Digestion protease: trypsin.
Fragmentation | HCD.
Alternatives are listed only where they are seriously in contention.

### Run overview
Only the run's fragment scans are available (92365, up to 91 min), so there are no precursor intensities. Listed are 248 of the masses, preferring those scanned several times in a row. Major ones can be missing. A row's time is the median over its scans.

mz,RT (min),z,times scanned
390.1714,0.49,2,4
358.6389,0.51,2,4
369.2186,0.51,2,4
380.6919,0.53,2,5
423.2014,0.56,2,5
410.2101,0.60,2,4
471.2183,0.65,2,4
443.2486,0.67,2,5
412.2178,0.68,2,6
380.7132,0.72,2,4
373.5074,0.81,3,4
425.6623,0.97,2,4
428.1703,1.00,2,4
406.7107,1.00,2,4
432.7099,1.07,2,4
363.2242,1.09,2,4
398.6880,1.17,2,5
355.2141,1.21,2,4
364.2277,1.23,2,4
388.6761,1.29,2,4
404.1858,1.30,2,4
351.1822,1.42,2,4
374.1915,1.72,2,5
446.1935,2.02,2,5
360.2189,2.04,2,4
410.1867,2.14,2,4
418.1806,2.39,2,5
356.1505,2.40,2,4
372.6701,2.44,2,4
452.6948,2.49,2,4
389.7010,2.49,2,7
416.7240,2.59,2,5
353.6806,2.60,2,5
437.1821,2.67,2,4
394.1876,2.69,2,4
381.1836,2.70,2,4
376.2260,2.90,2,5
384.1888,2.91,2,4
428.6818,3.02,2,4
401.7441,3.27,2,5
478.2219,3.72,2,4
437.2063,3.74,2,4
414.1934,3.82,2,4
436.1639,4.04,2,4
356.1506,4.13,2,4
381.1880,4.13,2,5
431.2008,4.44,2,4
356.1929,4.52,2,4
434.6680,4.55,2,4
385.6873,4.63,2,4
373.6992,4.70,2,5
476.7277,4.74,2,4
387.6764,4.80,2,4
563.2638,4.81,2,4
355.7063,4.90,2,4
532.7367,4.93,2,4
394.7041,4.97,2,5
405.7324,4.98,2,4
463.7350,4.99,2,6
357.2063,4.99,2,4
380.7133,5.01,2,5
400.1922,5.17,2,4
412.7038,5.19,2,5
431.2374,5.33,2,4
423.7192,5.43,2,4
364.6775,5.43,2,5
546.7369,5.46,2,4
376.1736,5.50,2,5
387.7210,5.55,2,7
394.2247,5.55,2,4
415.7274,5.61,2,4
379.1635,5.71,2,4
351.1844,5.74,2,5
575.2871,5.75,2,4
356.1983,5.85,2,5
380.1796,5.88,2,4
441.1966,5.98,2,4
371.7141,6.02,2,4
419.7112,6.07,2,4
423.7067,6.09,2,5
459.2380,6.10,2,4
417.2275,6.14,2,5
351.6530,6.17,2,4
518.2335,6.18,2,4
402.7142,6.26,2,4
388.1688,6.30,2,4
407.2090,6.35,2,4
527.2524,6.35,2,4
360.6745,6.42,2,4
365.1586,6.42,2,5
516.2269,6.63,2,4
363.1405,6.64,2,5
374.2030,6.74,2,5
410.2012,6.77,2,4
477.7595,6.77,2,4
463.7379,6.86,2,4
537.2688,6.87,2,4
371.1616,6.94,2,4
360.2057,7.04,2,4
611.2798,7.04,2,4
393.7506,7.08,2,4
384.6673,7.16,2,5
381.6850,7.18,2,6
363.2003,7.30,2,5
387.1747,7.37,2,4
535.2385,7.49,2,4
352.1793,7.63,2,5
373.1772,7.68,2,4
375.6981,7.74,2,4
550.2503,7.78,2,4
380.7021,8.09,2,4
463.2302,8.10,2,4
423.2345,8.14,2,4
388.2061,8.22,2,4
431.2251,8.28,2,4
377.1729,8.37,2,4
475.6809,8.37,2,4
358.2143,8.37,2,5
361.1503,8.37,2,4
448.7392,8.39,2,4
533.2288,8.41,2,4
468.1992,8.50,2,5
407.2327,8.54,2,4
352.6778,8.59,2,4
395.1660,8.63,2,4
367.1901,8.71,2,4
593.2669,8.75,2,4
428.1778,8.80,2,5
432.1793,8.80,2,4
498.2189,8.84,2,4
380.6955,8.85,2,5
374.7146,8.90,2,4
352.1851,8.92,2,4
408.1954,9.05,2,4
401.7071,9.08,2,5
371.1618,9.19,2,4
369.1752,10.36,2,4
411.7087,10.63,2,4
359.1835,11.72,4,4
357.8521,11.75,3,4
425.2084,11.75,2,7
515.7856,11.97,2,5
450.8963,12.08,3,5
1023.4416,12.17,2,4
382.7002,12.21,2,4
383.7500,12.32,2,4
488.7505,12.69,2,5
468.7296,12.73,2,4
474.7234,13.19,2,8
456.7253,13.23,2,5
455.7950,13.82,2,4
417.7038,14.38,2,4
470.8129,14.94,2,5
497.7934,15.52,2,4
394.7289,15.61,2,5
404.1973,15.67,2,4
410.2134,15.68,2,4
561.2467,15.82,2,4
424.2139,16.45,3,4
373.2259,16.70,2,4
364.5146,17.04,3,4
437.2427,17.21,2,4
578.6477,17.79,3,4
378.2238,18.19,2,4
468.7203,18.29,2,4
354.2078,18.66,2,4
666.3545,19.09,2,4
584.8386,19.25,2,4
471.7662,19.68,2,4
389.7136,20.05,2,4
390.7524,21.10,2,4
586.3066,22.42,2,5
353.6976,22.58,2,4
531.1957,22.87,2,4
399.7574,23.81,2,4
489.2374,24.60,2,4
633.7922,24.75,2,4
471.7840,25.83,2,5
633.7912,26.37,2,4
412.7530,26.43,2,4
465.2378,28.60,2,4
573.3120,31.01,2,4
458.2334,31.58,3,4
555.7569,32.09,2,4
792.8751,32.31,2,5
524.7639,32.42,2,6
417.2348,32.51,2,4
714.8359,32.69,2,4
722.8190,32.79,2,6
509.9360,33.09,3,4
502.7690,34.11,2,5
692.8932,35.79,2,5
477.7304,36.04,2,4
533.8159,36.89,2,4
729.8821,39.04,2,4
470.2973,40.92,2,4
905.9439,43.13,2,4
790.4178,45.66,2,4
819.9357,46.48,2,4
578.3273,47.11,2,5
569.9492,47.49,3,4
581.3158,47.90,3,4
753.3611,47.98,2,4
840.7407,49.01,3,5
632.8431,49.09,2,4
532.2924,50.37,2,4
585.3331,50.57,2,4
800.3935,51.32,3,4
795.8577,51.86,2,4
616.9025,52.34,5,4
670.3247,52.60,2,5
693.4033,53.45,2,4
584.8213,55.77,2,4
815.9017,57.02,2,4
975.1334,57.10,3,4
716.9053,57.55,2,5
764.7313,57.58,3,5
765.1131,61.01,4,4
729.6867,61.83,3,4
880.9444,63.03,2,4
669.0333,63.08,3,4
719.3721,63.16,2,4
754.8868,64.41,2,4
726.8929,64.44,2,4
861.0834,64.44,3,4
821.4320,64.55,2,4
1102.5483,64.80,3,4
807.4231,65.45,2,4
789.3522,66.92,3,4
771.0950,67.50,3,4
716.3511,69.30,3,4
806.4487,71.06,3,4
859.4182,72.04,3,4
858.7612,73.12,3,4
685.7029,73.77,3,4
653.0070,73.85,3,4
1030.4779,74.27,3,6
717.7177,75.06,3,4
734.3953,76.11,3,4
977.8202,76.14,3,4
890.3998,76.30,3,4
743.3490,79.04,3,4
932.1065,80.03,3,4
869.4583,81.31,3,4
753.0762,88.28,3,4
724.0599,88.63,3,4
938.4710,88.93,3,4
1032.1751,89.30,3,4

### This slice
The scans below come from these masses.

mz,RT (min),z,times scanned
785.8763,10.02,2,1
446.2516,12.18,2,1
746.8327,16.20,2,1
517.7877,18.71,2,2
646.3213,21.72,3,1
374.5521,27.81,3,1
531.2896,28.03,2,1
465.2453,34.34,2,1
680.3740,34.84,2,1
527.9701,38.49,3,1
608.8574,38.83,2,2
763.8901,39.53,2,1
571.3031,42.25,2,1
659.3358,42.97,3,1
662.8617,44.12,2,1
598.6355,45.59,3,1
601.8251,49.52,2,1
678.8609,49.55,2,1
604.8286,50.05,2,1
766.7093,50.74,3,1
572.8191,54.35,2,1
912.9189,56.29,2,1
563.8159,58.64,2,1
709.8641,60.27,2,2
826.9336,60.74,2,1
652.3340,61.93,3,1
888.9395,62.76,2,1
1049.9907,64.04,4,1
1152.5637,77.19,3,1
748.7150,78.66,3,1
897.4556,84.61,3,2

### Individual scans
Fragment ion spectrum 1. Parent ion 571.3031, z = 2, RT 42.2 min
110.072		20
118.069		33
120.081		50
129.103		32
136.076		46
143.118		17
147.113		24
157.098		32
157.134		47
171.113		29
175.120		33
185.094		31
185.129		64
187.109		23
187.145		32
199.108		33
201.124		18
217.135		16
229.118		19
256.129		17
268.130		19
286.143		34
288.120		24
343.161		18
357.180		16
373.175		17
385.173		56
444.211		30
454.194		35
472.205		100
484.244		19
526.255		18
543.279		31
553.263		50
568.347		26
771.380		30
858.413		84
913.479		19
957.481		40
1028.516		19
Best match: LAVSSSFFQR (99%)
Peak identities:
- y1, 175.120
- y6, 771.380
- y7, 858.413
- y8, 957.481
- y9, 1028.516
- b2, 185.129
- a2, 157.134
- F immonium, 120.081

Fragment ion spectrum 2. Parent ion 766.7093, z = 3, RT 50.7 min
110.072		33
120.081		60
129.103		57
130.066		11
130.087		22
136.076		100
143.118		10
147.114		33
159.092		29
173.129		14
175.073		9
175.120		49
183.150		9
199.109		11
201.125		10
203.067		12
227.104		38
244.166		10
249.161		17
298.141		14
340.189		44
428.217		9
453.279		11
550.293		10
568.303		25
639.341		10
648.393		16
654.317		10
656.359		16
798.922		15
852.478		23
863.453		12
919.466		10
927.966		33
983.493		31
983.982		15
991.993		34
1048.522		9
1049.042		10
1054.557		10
Best match: unassigned

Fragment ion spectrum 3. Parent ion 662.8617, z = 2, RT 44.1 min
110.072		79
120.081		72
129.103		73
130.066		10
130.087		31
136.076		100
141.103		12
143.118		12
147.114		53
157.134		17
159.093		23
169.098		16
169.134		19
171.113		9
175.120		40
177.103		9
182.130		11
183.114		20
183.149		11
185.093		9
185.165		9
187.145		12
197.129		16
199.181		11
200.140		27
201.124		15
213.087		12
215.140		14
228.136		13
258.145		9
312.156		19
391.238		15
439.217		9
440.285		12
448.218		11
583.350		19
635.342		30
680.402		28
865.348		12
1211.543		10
Best match: QVYSVIPVYEK (90%)
Peak identities:
- y1, 147.114
- y3, 439.217
- y5, 635.342
- b2, 228.136
- y1-H2O, 129.103
- y1-NH3, 130.087
- y2-H2O, 258.145
- a2, 200.140
- Y immonium, 136.076

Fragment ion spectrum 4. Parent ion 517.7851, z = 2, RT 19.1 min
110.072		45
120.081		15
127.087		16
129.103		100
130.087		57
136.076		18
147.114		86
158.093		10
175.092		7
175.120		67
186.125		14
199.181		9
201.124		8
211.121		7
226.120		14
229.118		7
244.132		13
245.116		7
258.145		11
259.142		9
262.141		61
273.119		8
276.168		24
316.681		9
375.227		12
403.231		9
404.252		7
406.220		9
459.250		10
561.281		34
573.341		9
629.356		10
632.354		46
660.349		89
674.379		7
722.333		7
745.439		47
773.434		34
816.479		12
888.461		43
Best match: AREFGVIDK (99%)
Peak identities:
- y1, 147.114
- y2, 262.141
- y3, 375.227
- b5, 561.281
- b6, 660.349
- b7, 773.434
- b8, 888.461
- y1-H2O, 129.103
- y1-NH3, 130.087
- y2-H2O, 244.132
- y2-NH3, 245.116
- b2-NH3, 211.121
- a6, 632.354
- a7, 745.439
- internal ID-CO, 201.124
- internal ID, 229.118
- F immonium, 120.081

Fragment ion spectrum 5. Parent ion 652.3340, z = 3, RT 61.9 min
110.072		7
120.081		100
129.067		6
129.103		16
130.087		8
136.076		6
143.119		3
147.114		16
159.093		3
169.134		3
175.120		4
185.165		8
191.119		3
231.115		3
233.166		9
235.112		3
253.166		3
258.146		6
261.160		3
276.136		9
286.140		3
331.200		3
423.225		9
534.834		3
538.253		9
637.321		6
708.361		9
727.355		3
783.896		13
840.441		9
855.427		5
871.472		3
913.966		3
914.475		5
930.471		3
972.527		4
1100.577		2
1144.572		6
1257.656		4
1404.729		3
Best match: GAFILRPDETFAVDFEK (99%)
Peak identities:
- y1, 147.114
- y3, 423.225
- y4, 538.253
- y5, 637.321
- y6, 708.361
- y7, 855.427
- y12(2+), 727.355
- y13(2+), 783.896
- y15(2+), 913.966
- b2, 129.067
- b3, 276.136
- b10, 1100.577
- y1-H2O, 129.103
- y1-NH3, 130.087
- y2-H2O, 258.146
- internal FI-CO, 233.166
- internal FI, 261.160
- internal AVD, 286.140
- F immonium, 120.081
- y15(2+) iso1, 914.475

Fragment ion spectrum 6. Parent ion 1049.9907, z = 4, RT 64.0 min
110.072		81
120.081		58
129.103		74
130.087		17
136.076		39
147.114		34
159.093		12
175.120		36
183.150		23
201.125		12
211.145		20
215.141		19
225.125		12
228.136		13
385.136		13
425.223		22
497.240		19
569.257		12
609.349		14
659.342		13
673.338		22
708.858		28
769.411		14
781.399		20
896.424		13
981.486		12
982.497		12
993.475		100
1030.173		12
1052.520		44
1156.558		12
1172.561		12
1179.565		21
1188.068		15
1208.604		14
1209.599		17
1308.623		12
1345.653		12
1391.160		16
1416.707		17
Best match: GTNFDLPHVVQHAPSYPGVDHVGGDMFESVPQ[+0.9840]GDAIFMK (35%); GTNFDLPHVVQHAPSYPGVDHVGGDMFESVPQGDAIFMK as its M+1 isotope (15%); another sequence or form (50%)
Either deamidation, or the instrument picked a heavier isotope.
Peak identities, taking the likeliest candidate:
- y1, 147.114
- y3, 425.223
- y5, 609.349
- y7, 781.399
- b9, 981.486
- b11, 1208.604
- b12, 1345.653
- b12(2+), 673.338
- b13, 1416.707
- b13(2+), 708.858
- y1-H2O, 129.103
- y1-NH3, 130.087
- internal LP-CO, 183.150
- internal LP, 211.145
- internal VQ, 228.136
- H immonium, 110.072
- F immonium, 120.081
- Y immonium, 136.076
- b9 iso1, 982.497
- b11 iso1, 1209.599

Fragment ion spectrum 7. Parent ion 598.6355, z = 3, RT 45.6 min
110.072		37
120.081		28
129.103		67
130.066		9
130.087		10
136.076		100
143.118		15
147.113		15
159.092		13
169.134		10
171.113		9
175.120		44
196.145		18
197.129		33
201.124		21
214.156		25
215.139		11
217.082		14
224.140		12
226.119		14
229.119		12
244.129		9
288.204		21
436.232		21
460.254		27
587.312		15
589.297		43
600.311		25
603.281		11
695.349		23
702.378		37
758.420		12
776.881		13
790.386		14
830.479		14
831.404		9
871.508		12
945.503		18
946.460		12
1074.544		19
Best match: QLYSEVEDKIEGIDR (99%)
Peak identities:
- y1, 175.120
- y4, 460.254
- y5, 589.297
- y6, 702.378
- y7, 830.479
- y8, 945.503
- y9, 1074.544
- y10(2+), 587.312
- y12(2+), 695.349
- y13(2+), 776.881
- b2-H2O, 224.140
- b5-H2O, 603.281
- a2, 214.156
- internal GI-CO, 143.118
- internal GI, 171.113
- internal EV-CO, 201.124
- internal SE, 217.082
- internal EV, 229.119
- internal DK, 244.129
- Y immonium, 136.076

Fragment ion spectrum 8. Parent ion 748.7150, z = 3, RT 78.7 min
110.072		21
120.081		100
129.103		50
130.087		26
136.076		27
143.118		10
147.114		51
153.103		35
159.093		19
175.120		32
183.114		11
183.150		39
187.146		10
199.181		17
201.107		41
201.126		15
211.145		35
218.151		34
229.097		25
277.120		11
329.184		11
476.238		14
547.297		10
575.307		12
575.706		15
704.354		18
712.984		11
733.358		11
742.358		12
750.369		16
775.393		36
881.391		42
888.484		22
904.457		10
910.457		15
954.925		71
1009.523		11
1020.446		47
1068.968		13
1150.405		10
Best match: no confident match

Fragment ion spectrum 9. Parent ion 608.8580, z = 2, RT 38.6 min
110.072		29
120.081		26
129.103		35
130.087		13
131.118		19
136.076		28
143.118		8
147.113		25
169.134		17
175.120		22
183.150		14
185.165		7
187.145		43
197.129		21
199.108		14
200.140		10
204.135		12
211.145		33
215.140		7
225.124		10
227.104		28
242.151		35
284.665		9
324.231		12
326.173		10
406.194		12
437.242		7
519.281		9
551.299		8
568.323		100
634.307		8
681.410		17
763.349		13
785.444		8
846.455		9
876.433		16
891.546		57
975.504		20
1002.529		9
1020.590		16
Best match: VPEPLIPPAGAR (90%)
Peak identities:
- y1, 175.120
- y6, 568.323
- y6(2+), 284.665
- y7, 681.410
- y9, 891.546
- y10, 1020.590
- b2, 197.129
- b3, 326.173
- y6-NH3, 551.299
- a2, 169.134
- internal PLI, 324.231
- internal PEPL, 437.242

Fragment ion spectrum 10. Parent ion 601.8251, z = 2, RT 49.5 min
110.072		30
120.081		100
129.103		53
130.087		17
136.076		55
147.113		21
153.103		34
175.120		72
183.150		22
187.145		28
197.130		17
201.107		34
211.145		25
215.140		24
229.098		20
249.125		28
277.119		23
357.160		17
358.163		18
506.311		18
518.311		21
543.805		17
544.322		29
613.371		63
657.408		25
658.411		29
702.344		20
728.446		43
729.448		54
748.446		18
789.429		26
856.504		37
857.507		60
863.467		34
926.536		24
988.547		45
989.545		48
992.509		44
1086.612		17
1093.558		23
Best match: FEEAIPVLER (90%)
Peak identities:
- y1, 175.120
- y5, 613.371
- y8, 926.536
- b2, 277.119
- a2, 249.125
- F immonium, 120.081

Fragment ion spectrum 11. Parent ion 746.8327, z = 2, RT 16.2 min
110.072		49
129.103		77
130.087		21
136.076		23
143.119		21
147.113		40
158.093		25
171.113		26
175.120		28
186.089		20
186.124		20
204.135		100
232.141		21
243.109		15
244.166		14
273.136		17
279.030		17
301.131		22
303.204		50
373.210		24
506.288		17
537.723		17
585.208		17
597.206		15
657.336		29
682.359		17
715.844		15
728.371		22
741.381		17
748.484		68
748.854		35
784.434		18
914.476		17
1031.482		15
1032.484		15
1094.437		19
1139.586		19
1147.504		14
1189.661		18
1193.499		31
Best match: NAGGYDSSPAEAPEK (90%)
Peak identities:
- y1, 147.113
- y3, 373.210
- y7, 741.381
- b2, 186.089
- b3, 243.109
- y1-H2O, 129.103
- y1-NH3, 130.087
- a2, 158.093
- Y immonium, 136.076

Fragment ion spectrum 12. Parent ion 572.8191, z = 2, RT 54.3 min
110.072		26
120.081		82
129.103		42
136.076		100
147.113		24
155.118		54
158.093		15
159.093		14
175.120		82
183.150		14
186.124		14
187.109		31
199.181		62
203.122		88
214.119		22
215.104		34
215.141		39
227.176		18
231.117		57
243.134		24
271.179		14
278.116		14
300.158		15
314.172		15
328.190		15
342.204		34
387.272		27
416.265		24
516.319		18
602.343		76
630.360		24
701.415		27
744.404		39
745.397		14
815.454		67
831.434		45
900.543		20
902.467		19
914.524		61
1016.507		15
Best match: VMVNVWALGR (98%)
Peak identities:
- y1, 175.120
- y4, 416.265
- y5, 602.343
- y6, 701.415
- y7, 815.454
- y8, 914.524
- b2, 231.117
- y1-NH3, 158.093
- a2, 203.122
- W immonium, 159.093

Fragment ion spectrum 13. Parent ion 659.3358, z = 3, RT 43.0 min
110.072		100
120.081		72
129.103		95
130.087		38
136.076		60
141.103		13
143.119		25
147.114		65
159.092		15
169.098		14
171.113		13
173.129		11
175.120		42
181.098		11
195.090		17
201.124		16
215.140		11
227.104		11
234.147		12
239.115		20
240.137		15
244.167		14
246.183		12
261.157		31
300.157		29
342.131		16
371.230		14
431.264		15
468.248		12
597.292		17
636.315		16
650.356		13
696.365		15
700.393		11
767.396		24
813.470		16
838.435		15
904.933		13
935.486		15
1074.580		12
Best match: EKITIDPEDPAAVSEYAK (90%)
Peak identities:
- y1, 147.114
- y5, 597.292
- y6, 696.365
- y7, 767.396
- y8, 838.435
- y9, 935.486
- y9(2+), 468.248
- b3, 371.230
- b6, 700.393
- y1-H2O, 129.103
- y1-NH3, 130.087
- y2-NH3, 201.124
- b2-H2O, 240.137
- internal DPE, 342.131
- Y immonium, 136.076

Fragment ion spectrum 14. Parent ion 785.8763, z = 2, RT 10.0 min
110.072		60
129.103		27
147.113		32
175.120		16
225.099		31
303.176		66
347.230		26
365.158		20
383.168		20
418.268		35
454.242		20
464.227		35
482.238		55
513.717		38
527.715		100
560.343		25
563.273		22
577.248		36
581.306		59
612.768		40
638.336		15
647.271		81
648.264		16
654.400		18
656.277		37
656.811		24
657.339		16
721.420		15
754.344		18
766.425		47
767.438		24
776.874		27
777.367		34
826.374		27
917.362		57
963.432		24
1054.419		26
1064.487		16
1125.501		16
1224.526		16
Best match: EESRGNEDHVASIK (90%)
Peak identities:
- y1, 147.113
- y3, 347.230
- y4, 418.268
- y6, 654.400
- b8, 917.362
- b9, 1054.419
- b9(2+), 527.715
- b10(2+), 577.248
- b11, 1224.526
- b11(2+), 612.768
- b12(2+), 656.277
- y1-H2O, 129.103
- parent-H2O(2+), 776.874
- parent-NH3(2+), 777.367
- H immonium, 110.072

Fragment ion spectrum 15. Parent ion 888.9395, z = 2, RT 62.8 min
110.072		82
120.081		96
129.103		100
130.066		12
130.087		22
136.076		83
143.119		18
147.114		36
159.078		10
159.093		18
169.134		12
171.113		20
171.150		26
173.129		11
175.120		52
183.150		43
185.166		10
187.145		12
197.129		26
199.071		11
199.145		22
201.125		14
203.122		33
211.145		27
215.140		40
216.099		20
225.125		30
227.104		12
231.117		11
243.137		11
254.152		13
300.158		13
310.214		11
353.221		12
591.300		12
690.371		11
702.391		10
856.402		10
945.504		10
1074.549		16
Relative to scan 7, the neutral mass is about 17.02 Da lighter. The peaks in common include that scan's y1, y8 and y9.
Best match: [-17.0265]-QLYSEVEDKIEGIDR (90%)
Peak identities:
- y1, 175.120
- y8, 945.504
- y9, 1074.549
- b2, 225.125
- a2, 197.129
- internal IEG, 300.158
- Y immonium, 136.076

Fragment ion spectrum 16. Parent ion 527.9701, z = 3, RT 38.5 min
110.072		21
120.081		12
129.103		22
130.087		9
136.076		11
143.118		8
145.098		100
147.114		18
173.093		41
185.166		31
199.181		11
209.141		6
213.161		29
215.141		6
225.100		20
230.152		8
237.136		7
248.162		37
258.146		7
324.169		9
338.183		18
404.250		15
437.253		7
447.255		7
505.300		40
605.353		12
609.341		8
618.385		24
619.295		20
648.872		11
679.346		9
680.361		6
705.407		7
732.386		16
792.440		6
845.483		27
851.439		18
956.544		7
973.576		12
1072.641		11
Best match: TAISHVQNLITGVTK (99%)
Peak identities:
- y1, 147.114
- y2, 248.162
- y4, 404.250
- y5, 505.300
- y6, 618.385
- y9, 973.576
- y10, 1072.641
- y11(2+), 605.353
- y12(2+), 648.872
- y13(2+), 705.407
- b2, 173.093
- b6, 609.341
- b8, 851.439
- y1-H2O, 129.103
- y1-NH3, 130.087
- y2-H2O, 230.152
- y9-NH3, 956.544
- a2, 145.098
- internal HV-CO, 209.141
- internal IT, 215.141
- internal SH, 225.100
- internal HV, 237.136
- internal TGV, 258.146
- internal SHV, 324.169
- internal ISH, 338.183
- internal ISHV, 437.253
- H immonium, 110.072

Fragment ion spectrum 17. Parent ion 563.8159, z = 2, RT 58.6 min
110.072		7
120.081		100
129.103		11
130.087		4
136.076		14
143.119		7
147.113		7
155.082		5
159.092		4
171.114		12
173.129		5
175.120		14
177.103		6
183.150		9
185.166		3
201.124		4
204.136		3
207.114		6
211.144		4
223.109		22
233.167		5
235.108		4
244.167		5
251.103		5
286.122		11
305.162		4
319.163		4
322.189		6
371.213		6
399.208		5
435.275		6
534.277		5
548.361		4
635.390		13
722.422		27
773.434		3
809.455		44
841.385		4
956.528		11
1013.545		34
Best match: LGFSSSLLFR (99%)
Peak identities:
- y1, 175.120
- y2, 322.189
- y3, 435.275
- y4, 548.361
- y5, 635.390
- y6, 722.422
- y7, 809.455
- y8, 956.528
- y9, 1013.545
- b2, 171.114
- y2-NH3, 305.162
- a2, 143.119
- internal SL-CO, 173.129
- internal SL, 201.124
- internal FS-CO, 207.114
- internal FS, 235.108
- F immonium, 120.081

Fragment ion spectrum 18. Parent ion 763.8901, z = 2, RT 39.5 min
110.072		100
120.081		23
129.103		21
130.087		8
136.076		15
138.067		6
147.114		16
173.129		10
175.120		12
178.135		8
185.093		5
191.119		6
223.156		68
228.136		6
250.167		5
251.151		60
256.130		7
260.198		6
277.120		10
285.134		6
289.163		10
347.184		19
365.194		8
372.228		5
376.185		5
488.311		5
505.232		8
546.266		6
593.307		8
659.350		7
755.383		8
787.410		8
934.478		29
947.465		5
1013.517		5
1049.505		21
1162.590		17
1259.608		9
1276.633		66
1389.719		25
Best match: HLNLDFQLQEGGR (99%)
Peak identities:
- y1, 175.120
- y3, 289.163
- y5, 546.266
- y6, 659.350
- y7, 787.410
- y8, 934.478
- y9, 1049.505
- y10, 1162.590
- y11, 1276.633
- y12, 1389.719
- b2, 251.151
- b3, 365.194
- b5, 593.307
- y11-NH3, 1259.608
- b3-H2O, 347.184
- a2, 223.156
- parent-NH3(2+), 755.383
- internal LN, 228.136
- H immonium, 110.072
- F immonium, 120.081

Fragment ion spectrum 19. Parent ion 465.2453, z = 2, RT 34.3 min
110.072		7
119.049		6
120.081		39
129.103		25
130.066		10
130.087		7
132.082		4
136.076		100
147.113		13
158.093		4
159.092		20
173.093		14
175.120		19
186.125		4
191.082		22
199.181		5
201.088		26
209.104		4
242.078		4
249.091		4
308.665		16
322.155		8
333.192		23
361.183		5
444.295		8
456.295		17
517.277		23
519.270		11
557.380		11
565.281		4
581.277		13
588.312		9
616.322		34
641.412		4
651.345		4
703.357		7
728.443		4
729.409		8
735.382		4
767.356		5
Best match: AELPWSAR (99%)
Peak identities:
- y1, 175.120
- y3, 333.192
- y4, 519.270
- y5, 616.322
- y5(2+), 308.665
- y6, 729.409
- b2, 201.088
- y1-NH3, 158.093
- a2, 173.093
- W immonium, 159.092

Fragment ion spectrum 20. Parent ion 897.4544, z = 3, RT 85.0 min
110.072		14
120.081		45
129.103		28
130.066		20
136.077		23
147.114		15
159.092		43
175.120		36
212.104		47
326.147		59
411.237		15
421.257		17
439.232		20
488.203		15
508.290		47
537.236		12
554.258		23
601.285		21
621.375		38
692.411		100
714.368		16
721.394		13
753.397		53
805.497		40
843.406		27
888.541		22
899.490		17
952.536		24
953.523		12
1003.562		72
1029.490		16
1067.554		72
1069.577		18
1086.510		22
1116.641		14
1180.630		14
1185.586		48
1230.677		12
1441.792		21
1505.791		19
Best match: DKEDILEWGVPNNIDM[+15.9949]IALSFVR (99%)
Peak identities:
- y1, 175.120
- y3, 421.257
- y4, 508.290
- y5, 621.375
- y6, 692.411
- y7, 805.497
- y8, 952.536
- y9, 1067.554
- y10, 1180.630
- y13, 1505.791
- y13(2+), 753.397
- b4, 488.203
- b5, 601.285
- b6, 714.368
- b7, 843.406
- b8, 1029.490
- b9, 1086.510
- b10, 1185.586
- y9-CH4SO, 1003.562
- y10-CH4SO, 1116.641
- y13-CH4SO, 1441.792
- y13-CH4SO(2+), 721.394
- internal PN, 212.104
- internal PNN, 326.147
- internal PNNI, 439.232
- internal PNNID, 554.258
- F immonium, 120.081
- W immonium, 159.092

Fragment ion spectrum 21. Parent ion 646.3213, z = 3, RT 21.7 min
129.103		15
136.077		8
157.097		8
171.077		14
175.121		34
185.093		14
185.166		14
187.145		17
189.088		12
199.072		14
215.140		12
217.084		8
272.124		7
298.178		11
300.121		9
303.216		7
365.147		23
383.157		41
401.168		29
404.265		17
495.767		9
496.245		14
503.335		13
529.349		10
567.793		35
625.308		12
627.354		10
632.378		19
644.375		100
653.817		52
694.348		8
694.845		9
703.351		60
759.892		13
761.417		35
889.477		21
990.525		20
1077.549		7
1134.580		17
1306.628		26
Best match: ESTTIVGDGSTQEEVTKR (99%)
Peak identities:
- y1, 175.121
- y2, 303.216
- y3, 404.265
- y4, 503.335
- y5, 632.378
- y6, 761.417
- y7, 889.477
- y8, 990.525
- y8(2+), 495.767
- y9, 1077.549
- y10, 1134.580
- y10(2+), 567.793
- y11(2+), 625.308
- y12, 1306.628
- y12(2+), 653.817
- y13(2+), 703.351
- y14(2+), 759.892
- b2, 217.084
- y13-H2O(2+), 694.348
- y13-NH3(2+), 694.845
- b2-H2O, 199.072
- b3-H2O, 300.121
- b4-H2O, 401.168
- a2, 189.088
- internal VG-CO, 129.103
- internal VG, 157.097
- internal TI-CO, 187.145
- internal TI, 215.140
- internal VGD, 272.124

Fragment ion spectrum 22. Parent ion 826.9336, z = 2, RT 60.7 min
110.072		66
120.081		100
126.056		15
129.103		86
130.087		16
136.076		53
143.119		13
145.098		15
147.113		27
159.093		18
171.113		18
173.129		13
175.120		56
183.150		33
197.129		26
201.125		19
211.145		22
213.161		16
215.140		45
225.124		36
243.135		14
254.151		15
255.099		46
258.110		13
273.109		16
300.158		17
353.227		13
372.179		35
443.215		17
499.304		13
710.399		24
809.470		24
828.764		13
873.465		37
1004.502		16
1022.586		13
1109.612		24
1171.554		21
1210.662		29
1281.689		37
Best match: [+42.0106]-TEVATSNVVHEVLGR (99%)
Peak identities:
- y1, 175.120
- y6, 710.399
- y7, 809.470
- y9, 1022.586
- y10, 1109.612
- y11, 1210.662
- y12, 1281.689
- b2, 273.109
- b3, 372.179
- b4, 443.215
- b2-H2O, 255.099
- internal EVA, 300.158
- H immonium, 110.072

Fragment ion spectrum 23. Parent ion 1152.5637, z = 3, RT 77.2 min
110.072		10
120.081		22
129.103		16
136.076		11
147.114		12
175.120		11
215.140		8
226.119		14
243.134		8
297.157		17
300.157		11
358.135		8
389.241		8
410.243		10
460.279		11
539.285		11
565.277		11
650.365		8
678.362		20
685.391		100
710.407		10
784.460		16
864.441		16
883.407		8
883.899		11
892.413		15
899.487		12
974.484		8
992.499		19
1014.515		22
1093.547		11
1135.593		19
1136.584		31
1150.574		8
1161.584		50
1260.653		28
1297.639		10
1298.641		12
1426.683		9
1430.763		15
Best match: ELQGHIWQTGFENNELEGLVFDDVPQALEK (99%)
Peak identities:
- y1, 147.114
- y3, 389.241
- y4, 460.279
- y6, 685.391
- y7, 784.460
- y8, 899.487
- y9, 1014.515
- y10, 1161.584
- y11, 1260.653
- y13, 1430.763
- b2, 243.134
- b5, 565.277
- b6, 678.362
- b7, 864.441
- b8, 992.499
- b9, 1093.547
- b10, 1150.574
- b11, 1297.639
- b12, 1426.683
- b15(2+), 892.413
- y1-H2O, 129.103
- b8-H2O, 974.484
- b15-H2O(2+), 883.407
- b15-NH3(2+), 883.899
- a2, 215.140
- a6, 650.365
- internal PQ, 226.119
- internal PQA, 297.157
- internal LEG, 300.157
- internal ENN, 358.135
- internal PQAL, 410.243
- internal PQALE, 539.285
- H immonium, 110.072
- F immonium, 120.081
- b11 iso1, 1298.641

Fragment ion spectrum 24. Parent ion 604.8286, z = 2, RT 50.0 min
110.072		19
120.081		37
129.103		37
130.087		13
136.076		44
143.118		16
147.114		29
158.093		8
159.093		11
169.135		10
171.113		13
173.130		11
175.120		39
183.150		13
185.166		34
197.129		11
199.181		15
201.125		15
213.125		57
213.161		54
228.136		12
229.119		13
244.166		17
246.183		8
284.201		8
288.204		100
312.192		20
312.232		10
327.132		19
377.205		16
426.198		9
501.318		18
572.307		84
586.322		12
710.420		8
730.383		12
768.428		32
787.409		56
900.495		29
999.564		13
Best match: [+42.0106]-AVVEPVPGGDVK (99%)
Peak identities:
- y1, 147.114
- y2, 246.183
- y6, 572.307
- y8, 768.428
- b2, 213.125
- b3, 312.192
- y1-H2O, 129.103
- y1-NH3, 130.087
- a3, 284.201
- internal PGGD, 327.132
- internal PGGDV, 426.198

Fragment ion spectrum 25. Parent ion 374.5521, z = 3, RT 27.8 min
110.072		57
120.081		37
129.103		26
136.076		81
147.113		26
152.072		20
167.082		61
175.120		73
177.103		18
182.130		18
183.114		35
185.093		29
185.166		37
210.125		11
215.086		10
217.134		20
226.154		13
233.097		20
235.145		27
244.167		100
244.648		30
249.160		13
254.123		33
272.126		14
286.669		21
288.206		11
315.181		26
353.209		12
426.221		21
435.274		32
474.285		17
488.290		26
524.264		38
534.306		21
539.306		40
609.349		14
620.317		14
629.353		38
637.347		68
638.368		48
Best match: VLGDVVLNHR (90%)
Peak identities:
- y1, 175.120
- y3, 426.221
- y4, 539.306
- y5, 638.368
- a2, 185.166
- internal GDV, 272.126
- H immonium, 110.072

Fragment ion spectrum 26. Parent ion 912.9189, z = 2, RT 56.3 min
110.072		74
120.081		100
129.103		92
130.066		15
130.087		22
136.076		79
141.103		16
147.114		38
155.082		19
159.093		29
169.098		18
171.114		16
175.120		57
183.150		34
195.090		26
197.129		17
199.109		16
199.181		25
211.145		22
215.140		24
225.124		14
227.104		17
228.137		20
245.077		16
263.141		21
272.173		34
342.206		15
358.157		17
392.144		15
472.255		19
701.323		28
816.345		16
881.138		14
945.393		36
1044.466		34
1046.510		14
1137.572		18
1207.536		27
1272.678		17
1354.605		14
Best match: LLDEFYVEDGGDAEPR (99%)
Peak identities:
- y1, 175.120
- y2, 272.173
- y4, 472.255
- y7, 701.323
- y8, 816.345
- y9, 945.393
- y10, 1044.466
- y11, 1207.536
- y12, 1354.605
- b3, 342.206
- a2, 199.181
- internal EP-CO, 199.109
- internal EP, 227.104
- internal DE, 245.077
- internal YV, 263.141
- F immonium, 120.081
- Y immonium, 136.076

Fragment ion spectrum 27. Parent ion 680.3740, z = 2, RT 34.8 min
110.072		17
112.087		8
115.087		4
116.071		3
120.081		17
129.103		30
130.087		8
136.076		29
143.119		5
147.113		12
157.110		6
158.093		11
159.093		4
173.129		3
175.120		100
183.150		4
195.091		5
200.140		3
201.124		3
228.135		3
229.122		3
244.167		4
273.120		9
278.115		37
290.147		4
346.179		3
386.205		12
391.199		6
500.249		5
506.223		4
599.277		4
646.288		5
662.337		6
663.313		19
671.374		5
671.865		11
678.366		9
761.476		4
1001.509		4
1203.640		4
Best match: RPTEDIAFAIAR (90%)
Peak identities:
- y1, 175.120
- y7, 761.476
- y11, 1203.640
- b5, 599.277
- b9, 1001.509
- y1-H2O, 157.110
- y1-NH3, 158.093
- parent-H2O(2+), 671.374
- parent-NH3(2+), 671.865
- R-NH3 immonium, 112.087
- F immonium, 120.081

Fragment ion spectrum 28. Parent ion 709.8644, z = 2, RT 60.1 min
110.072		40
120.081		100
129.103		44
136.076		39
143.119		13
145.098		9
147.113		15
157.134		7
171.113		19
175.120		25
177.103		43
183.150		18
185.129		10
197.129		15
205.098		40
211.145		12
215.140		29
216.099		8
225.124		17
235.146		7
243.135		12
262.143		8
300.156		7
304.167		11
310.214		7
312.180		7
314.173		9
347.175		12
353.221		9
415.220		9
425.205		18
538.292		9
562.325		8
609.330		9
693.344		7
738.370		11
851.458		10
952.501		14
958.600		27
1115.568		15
Best match: GFVYTLEAIYDK (99%)
Peak identities:
- y1, 147.113
- y2, 262.143
- y3, 425.205
- y4, 538.292
- y5, 609.330
- y6, 738.370
- y7, 851.458
- y8, 952.501
- y9, 1115.568
- b2, 205.098
- b3, 304.167
- y1-H2O, 129.103
- a2, 177.103
- internal AI-CO, 157.134
- internal AI, 185.129
- internal TL-H2O, 197.129
- internal TL, 215.140
- internal LE-H2O, 225.124
- internal LE, 243.135
- internal LEA, 314.173
- internal TLEA, 415.220
- F immonium, 120.081
- Y immonium, 136.076

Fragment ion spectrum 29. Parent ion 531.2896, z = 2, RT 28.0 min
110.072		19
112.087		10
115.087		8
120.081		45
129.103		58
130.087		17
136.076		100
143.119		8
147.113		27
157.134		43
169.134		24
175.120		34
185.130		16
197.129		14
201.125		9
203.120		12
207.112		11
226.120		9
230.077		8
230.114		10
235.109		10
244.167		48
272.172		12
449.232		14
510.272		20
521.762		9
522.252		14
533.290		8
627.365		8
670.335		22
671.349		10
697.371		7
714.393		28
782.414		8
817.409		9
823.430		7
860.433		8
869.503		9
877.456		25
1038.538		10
Best match: ALYSGANPLR (90%)
Peak identities:
- y1, 175.120
- y6, 627.365
- y7, 714.393
- y8, 877.456
- b2, 185.130
- y7-NH3, 697.371
- y8-NH3, 860.433
- a2, 157.134
- R-NH3 immonium, 112.087
- Y immonium, 136.076

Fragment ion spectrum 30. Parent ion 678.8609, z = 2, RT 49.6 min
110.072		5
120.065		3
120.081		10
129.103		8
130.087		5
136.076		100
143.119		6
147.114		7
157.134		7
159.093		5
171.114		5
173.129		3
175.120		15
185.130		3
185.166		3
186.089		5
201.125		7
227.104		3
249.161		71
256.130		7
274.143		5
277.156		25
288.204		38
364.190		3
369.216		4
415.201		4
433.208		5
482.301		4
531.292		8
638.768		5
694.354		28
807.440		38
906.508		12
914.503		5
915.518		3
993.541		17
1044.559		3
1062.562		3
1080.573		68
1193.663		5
Best match: YLSSVLYQDLR (99%)
Peak identities:
- y1, 175.120
- y2, 288.204
- y4, 531.292
- y5, 694.354
- y6, 807.440
- y7, 906.508
- y8, 993.541
- y9, 1080.573
- y10, 1193.663
- b2, 277.156
- b3, 364.190
- y9-H2O, 1062.562
- b4-H2O, 433.208
- a2, 249.161
- internal LS-CO, 173.129
- internal LS, 201.125
- internal SSV-H2O, 256.130
- internal SSV, 274.143
- Y immonium, 136.076

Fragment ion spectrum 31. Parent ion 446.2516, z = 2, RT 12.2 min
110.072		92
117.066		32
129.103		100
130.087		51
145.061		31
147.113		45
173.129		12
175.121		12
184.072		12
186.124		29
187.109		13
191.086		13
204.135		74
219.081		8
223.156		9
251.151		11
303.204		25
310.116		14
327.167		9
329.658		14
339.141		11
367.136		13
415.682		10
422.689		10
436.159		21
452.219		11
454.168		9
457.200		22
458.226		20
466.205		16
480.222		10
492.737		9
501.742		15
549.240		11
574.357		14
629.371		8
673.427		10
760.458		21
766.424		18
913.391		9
Best match: MSVLEGKK (98%)
Peak identities:
- y1, 147.113
- y5, 574.357
- y6, 673.427
- y7, 760.458
- b2, 219.081
- y1-H2O, 129.103
- y1-NH3, 130.087
- a2, 191.086

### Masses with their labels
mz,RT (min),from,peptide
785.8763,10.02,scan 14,EESRGNEDHVASIK
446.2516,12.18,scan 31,MSVLEGKK
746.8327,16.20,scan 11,NAGGYDSSPAEAPEK
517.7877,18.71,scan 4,AREFGVIDK
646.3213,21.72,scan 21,ESTTIVGDGSTQEEVTKR
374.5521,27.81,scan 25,VLGDVVLNHR
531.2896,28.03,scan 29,ALYSGANPLR
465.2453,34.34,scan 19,AELPWSAR
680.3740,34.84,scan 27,RPTEDIAFAIAR
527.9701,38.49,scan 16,TAISHVQNLITGVTK
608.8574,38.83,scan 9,VPEPLIPPAGAR
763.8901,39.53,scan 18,HLNLDFQLQEGGR
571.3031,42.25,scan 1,LAVSSSFFQR
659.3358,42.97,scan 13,EKITIDPEDPAAVSEYAK
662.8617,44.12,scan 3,QVYSVIPVYEK
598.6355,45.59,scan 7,QLYSEVEDKIEGIDR
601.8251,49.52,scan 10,FEEAIPVLER
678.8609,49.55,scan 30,YLSSVLYQDLR
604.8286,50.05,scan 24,[+42.0106]-AVVEPVPGGDVK
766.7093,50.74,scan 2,unknown
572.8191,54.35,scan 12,VMVNVWALGR
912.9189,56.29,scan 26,LLDEFYVEDGGDAEPR
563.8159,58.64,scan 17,LGFSSSLLFR
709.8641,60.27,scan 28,GFVYTLEAIYDK
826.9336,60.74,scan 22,[+42.0106]-TEVATSNVVHEVLGR
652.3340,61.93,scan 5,GAFILRPDETFAVDFEK
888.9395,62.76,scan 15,[-17.0265]-QLYSEVEDKIEGIDR
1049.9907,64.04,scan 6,GTNFDLPHVVQHAPSYPGVDHVGGDMFESVPQ[+0.9840]GDAIFMK (only a guess)
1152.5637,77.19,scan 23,ELQGHIWQTGFENNELEGLVFDDVPQALEK
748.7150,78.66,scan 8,unknown
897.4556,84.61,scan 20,DKEDILEWGVPNNIDM[+15.9949]IALSFVR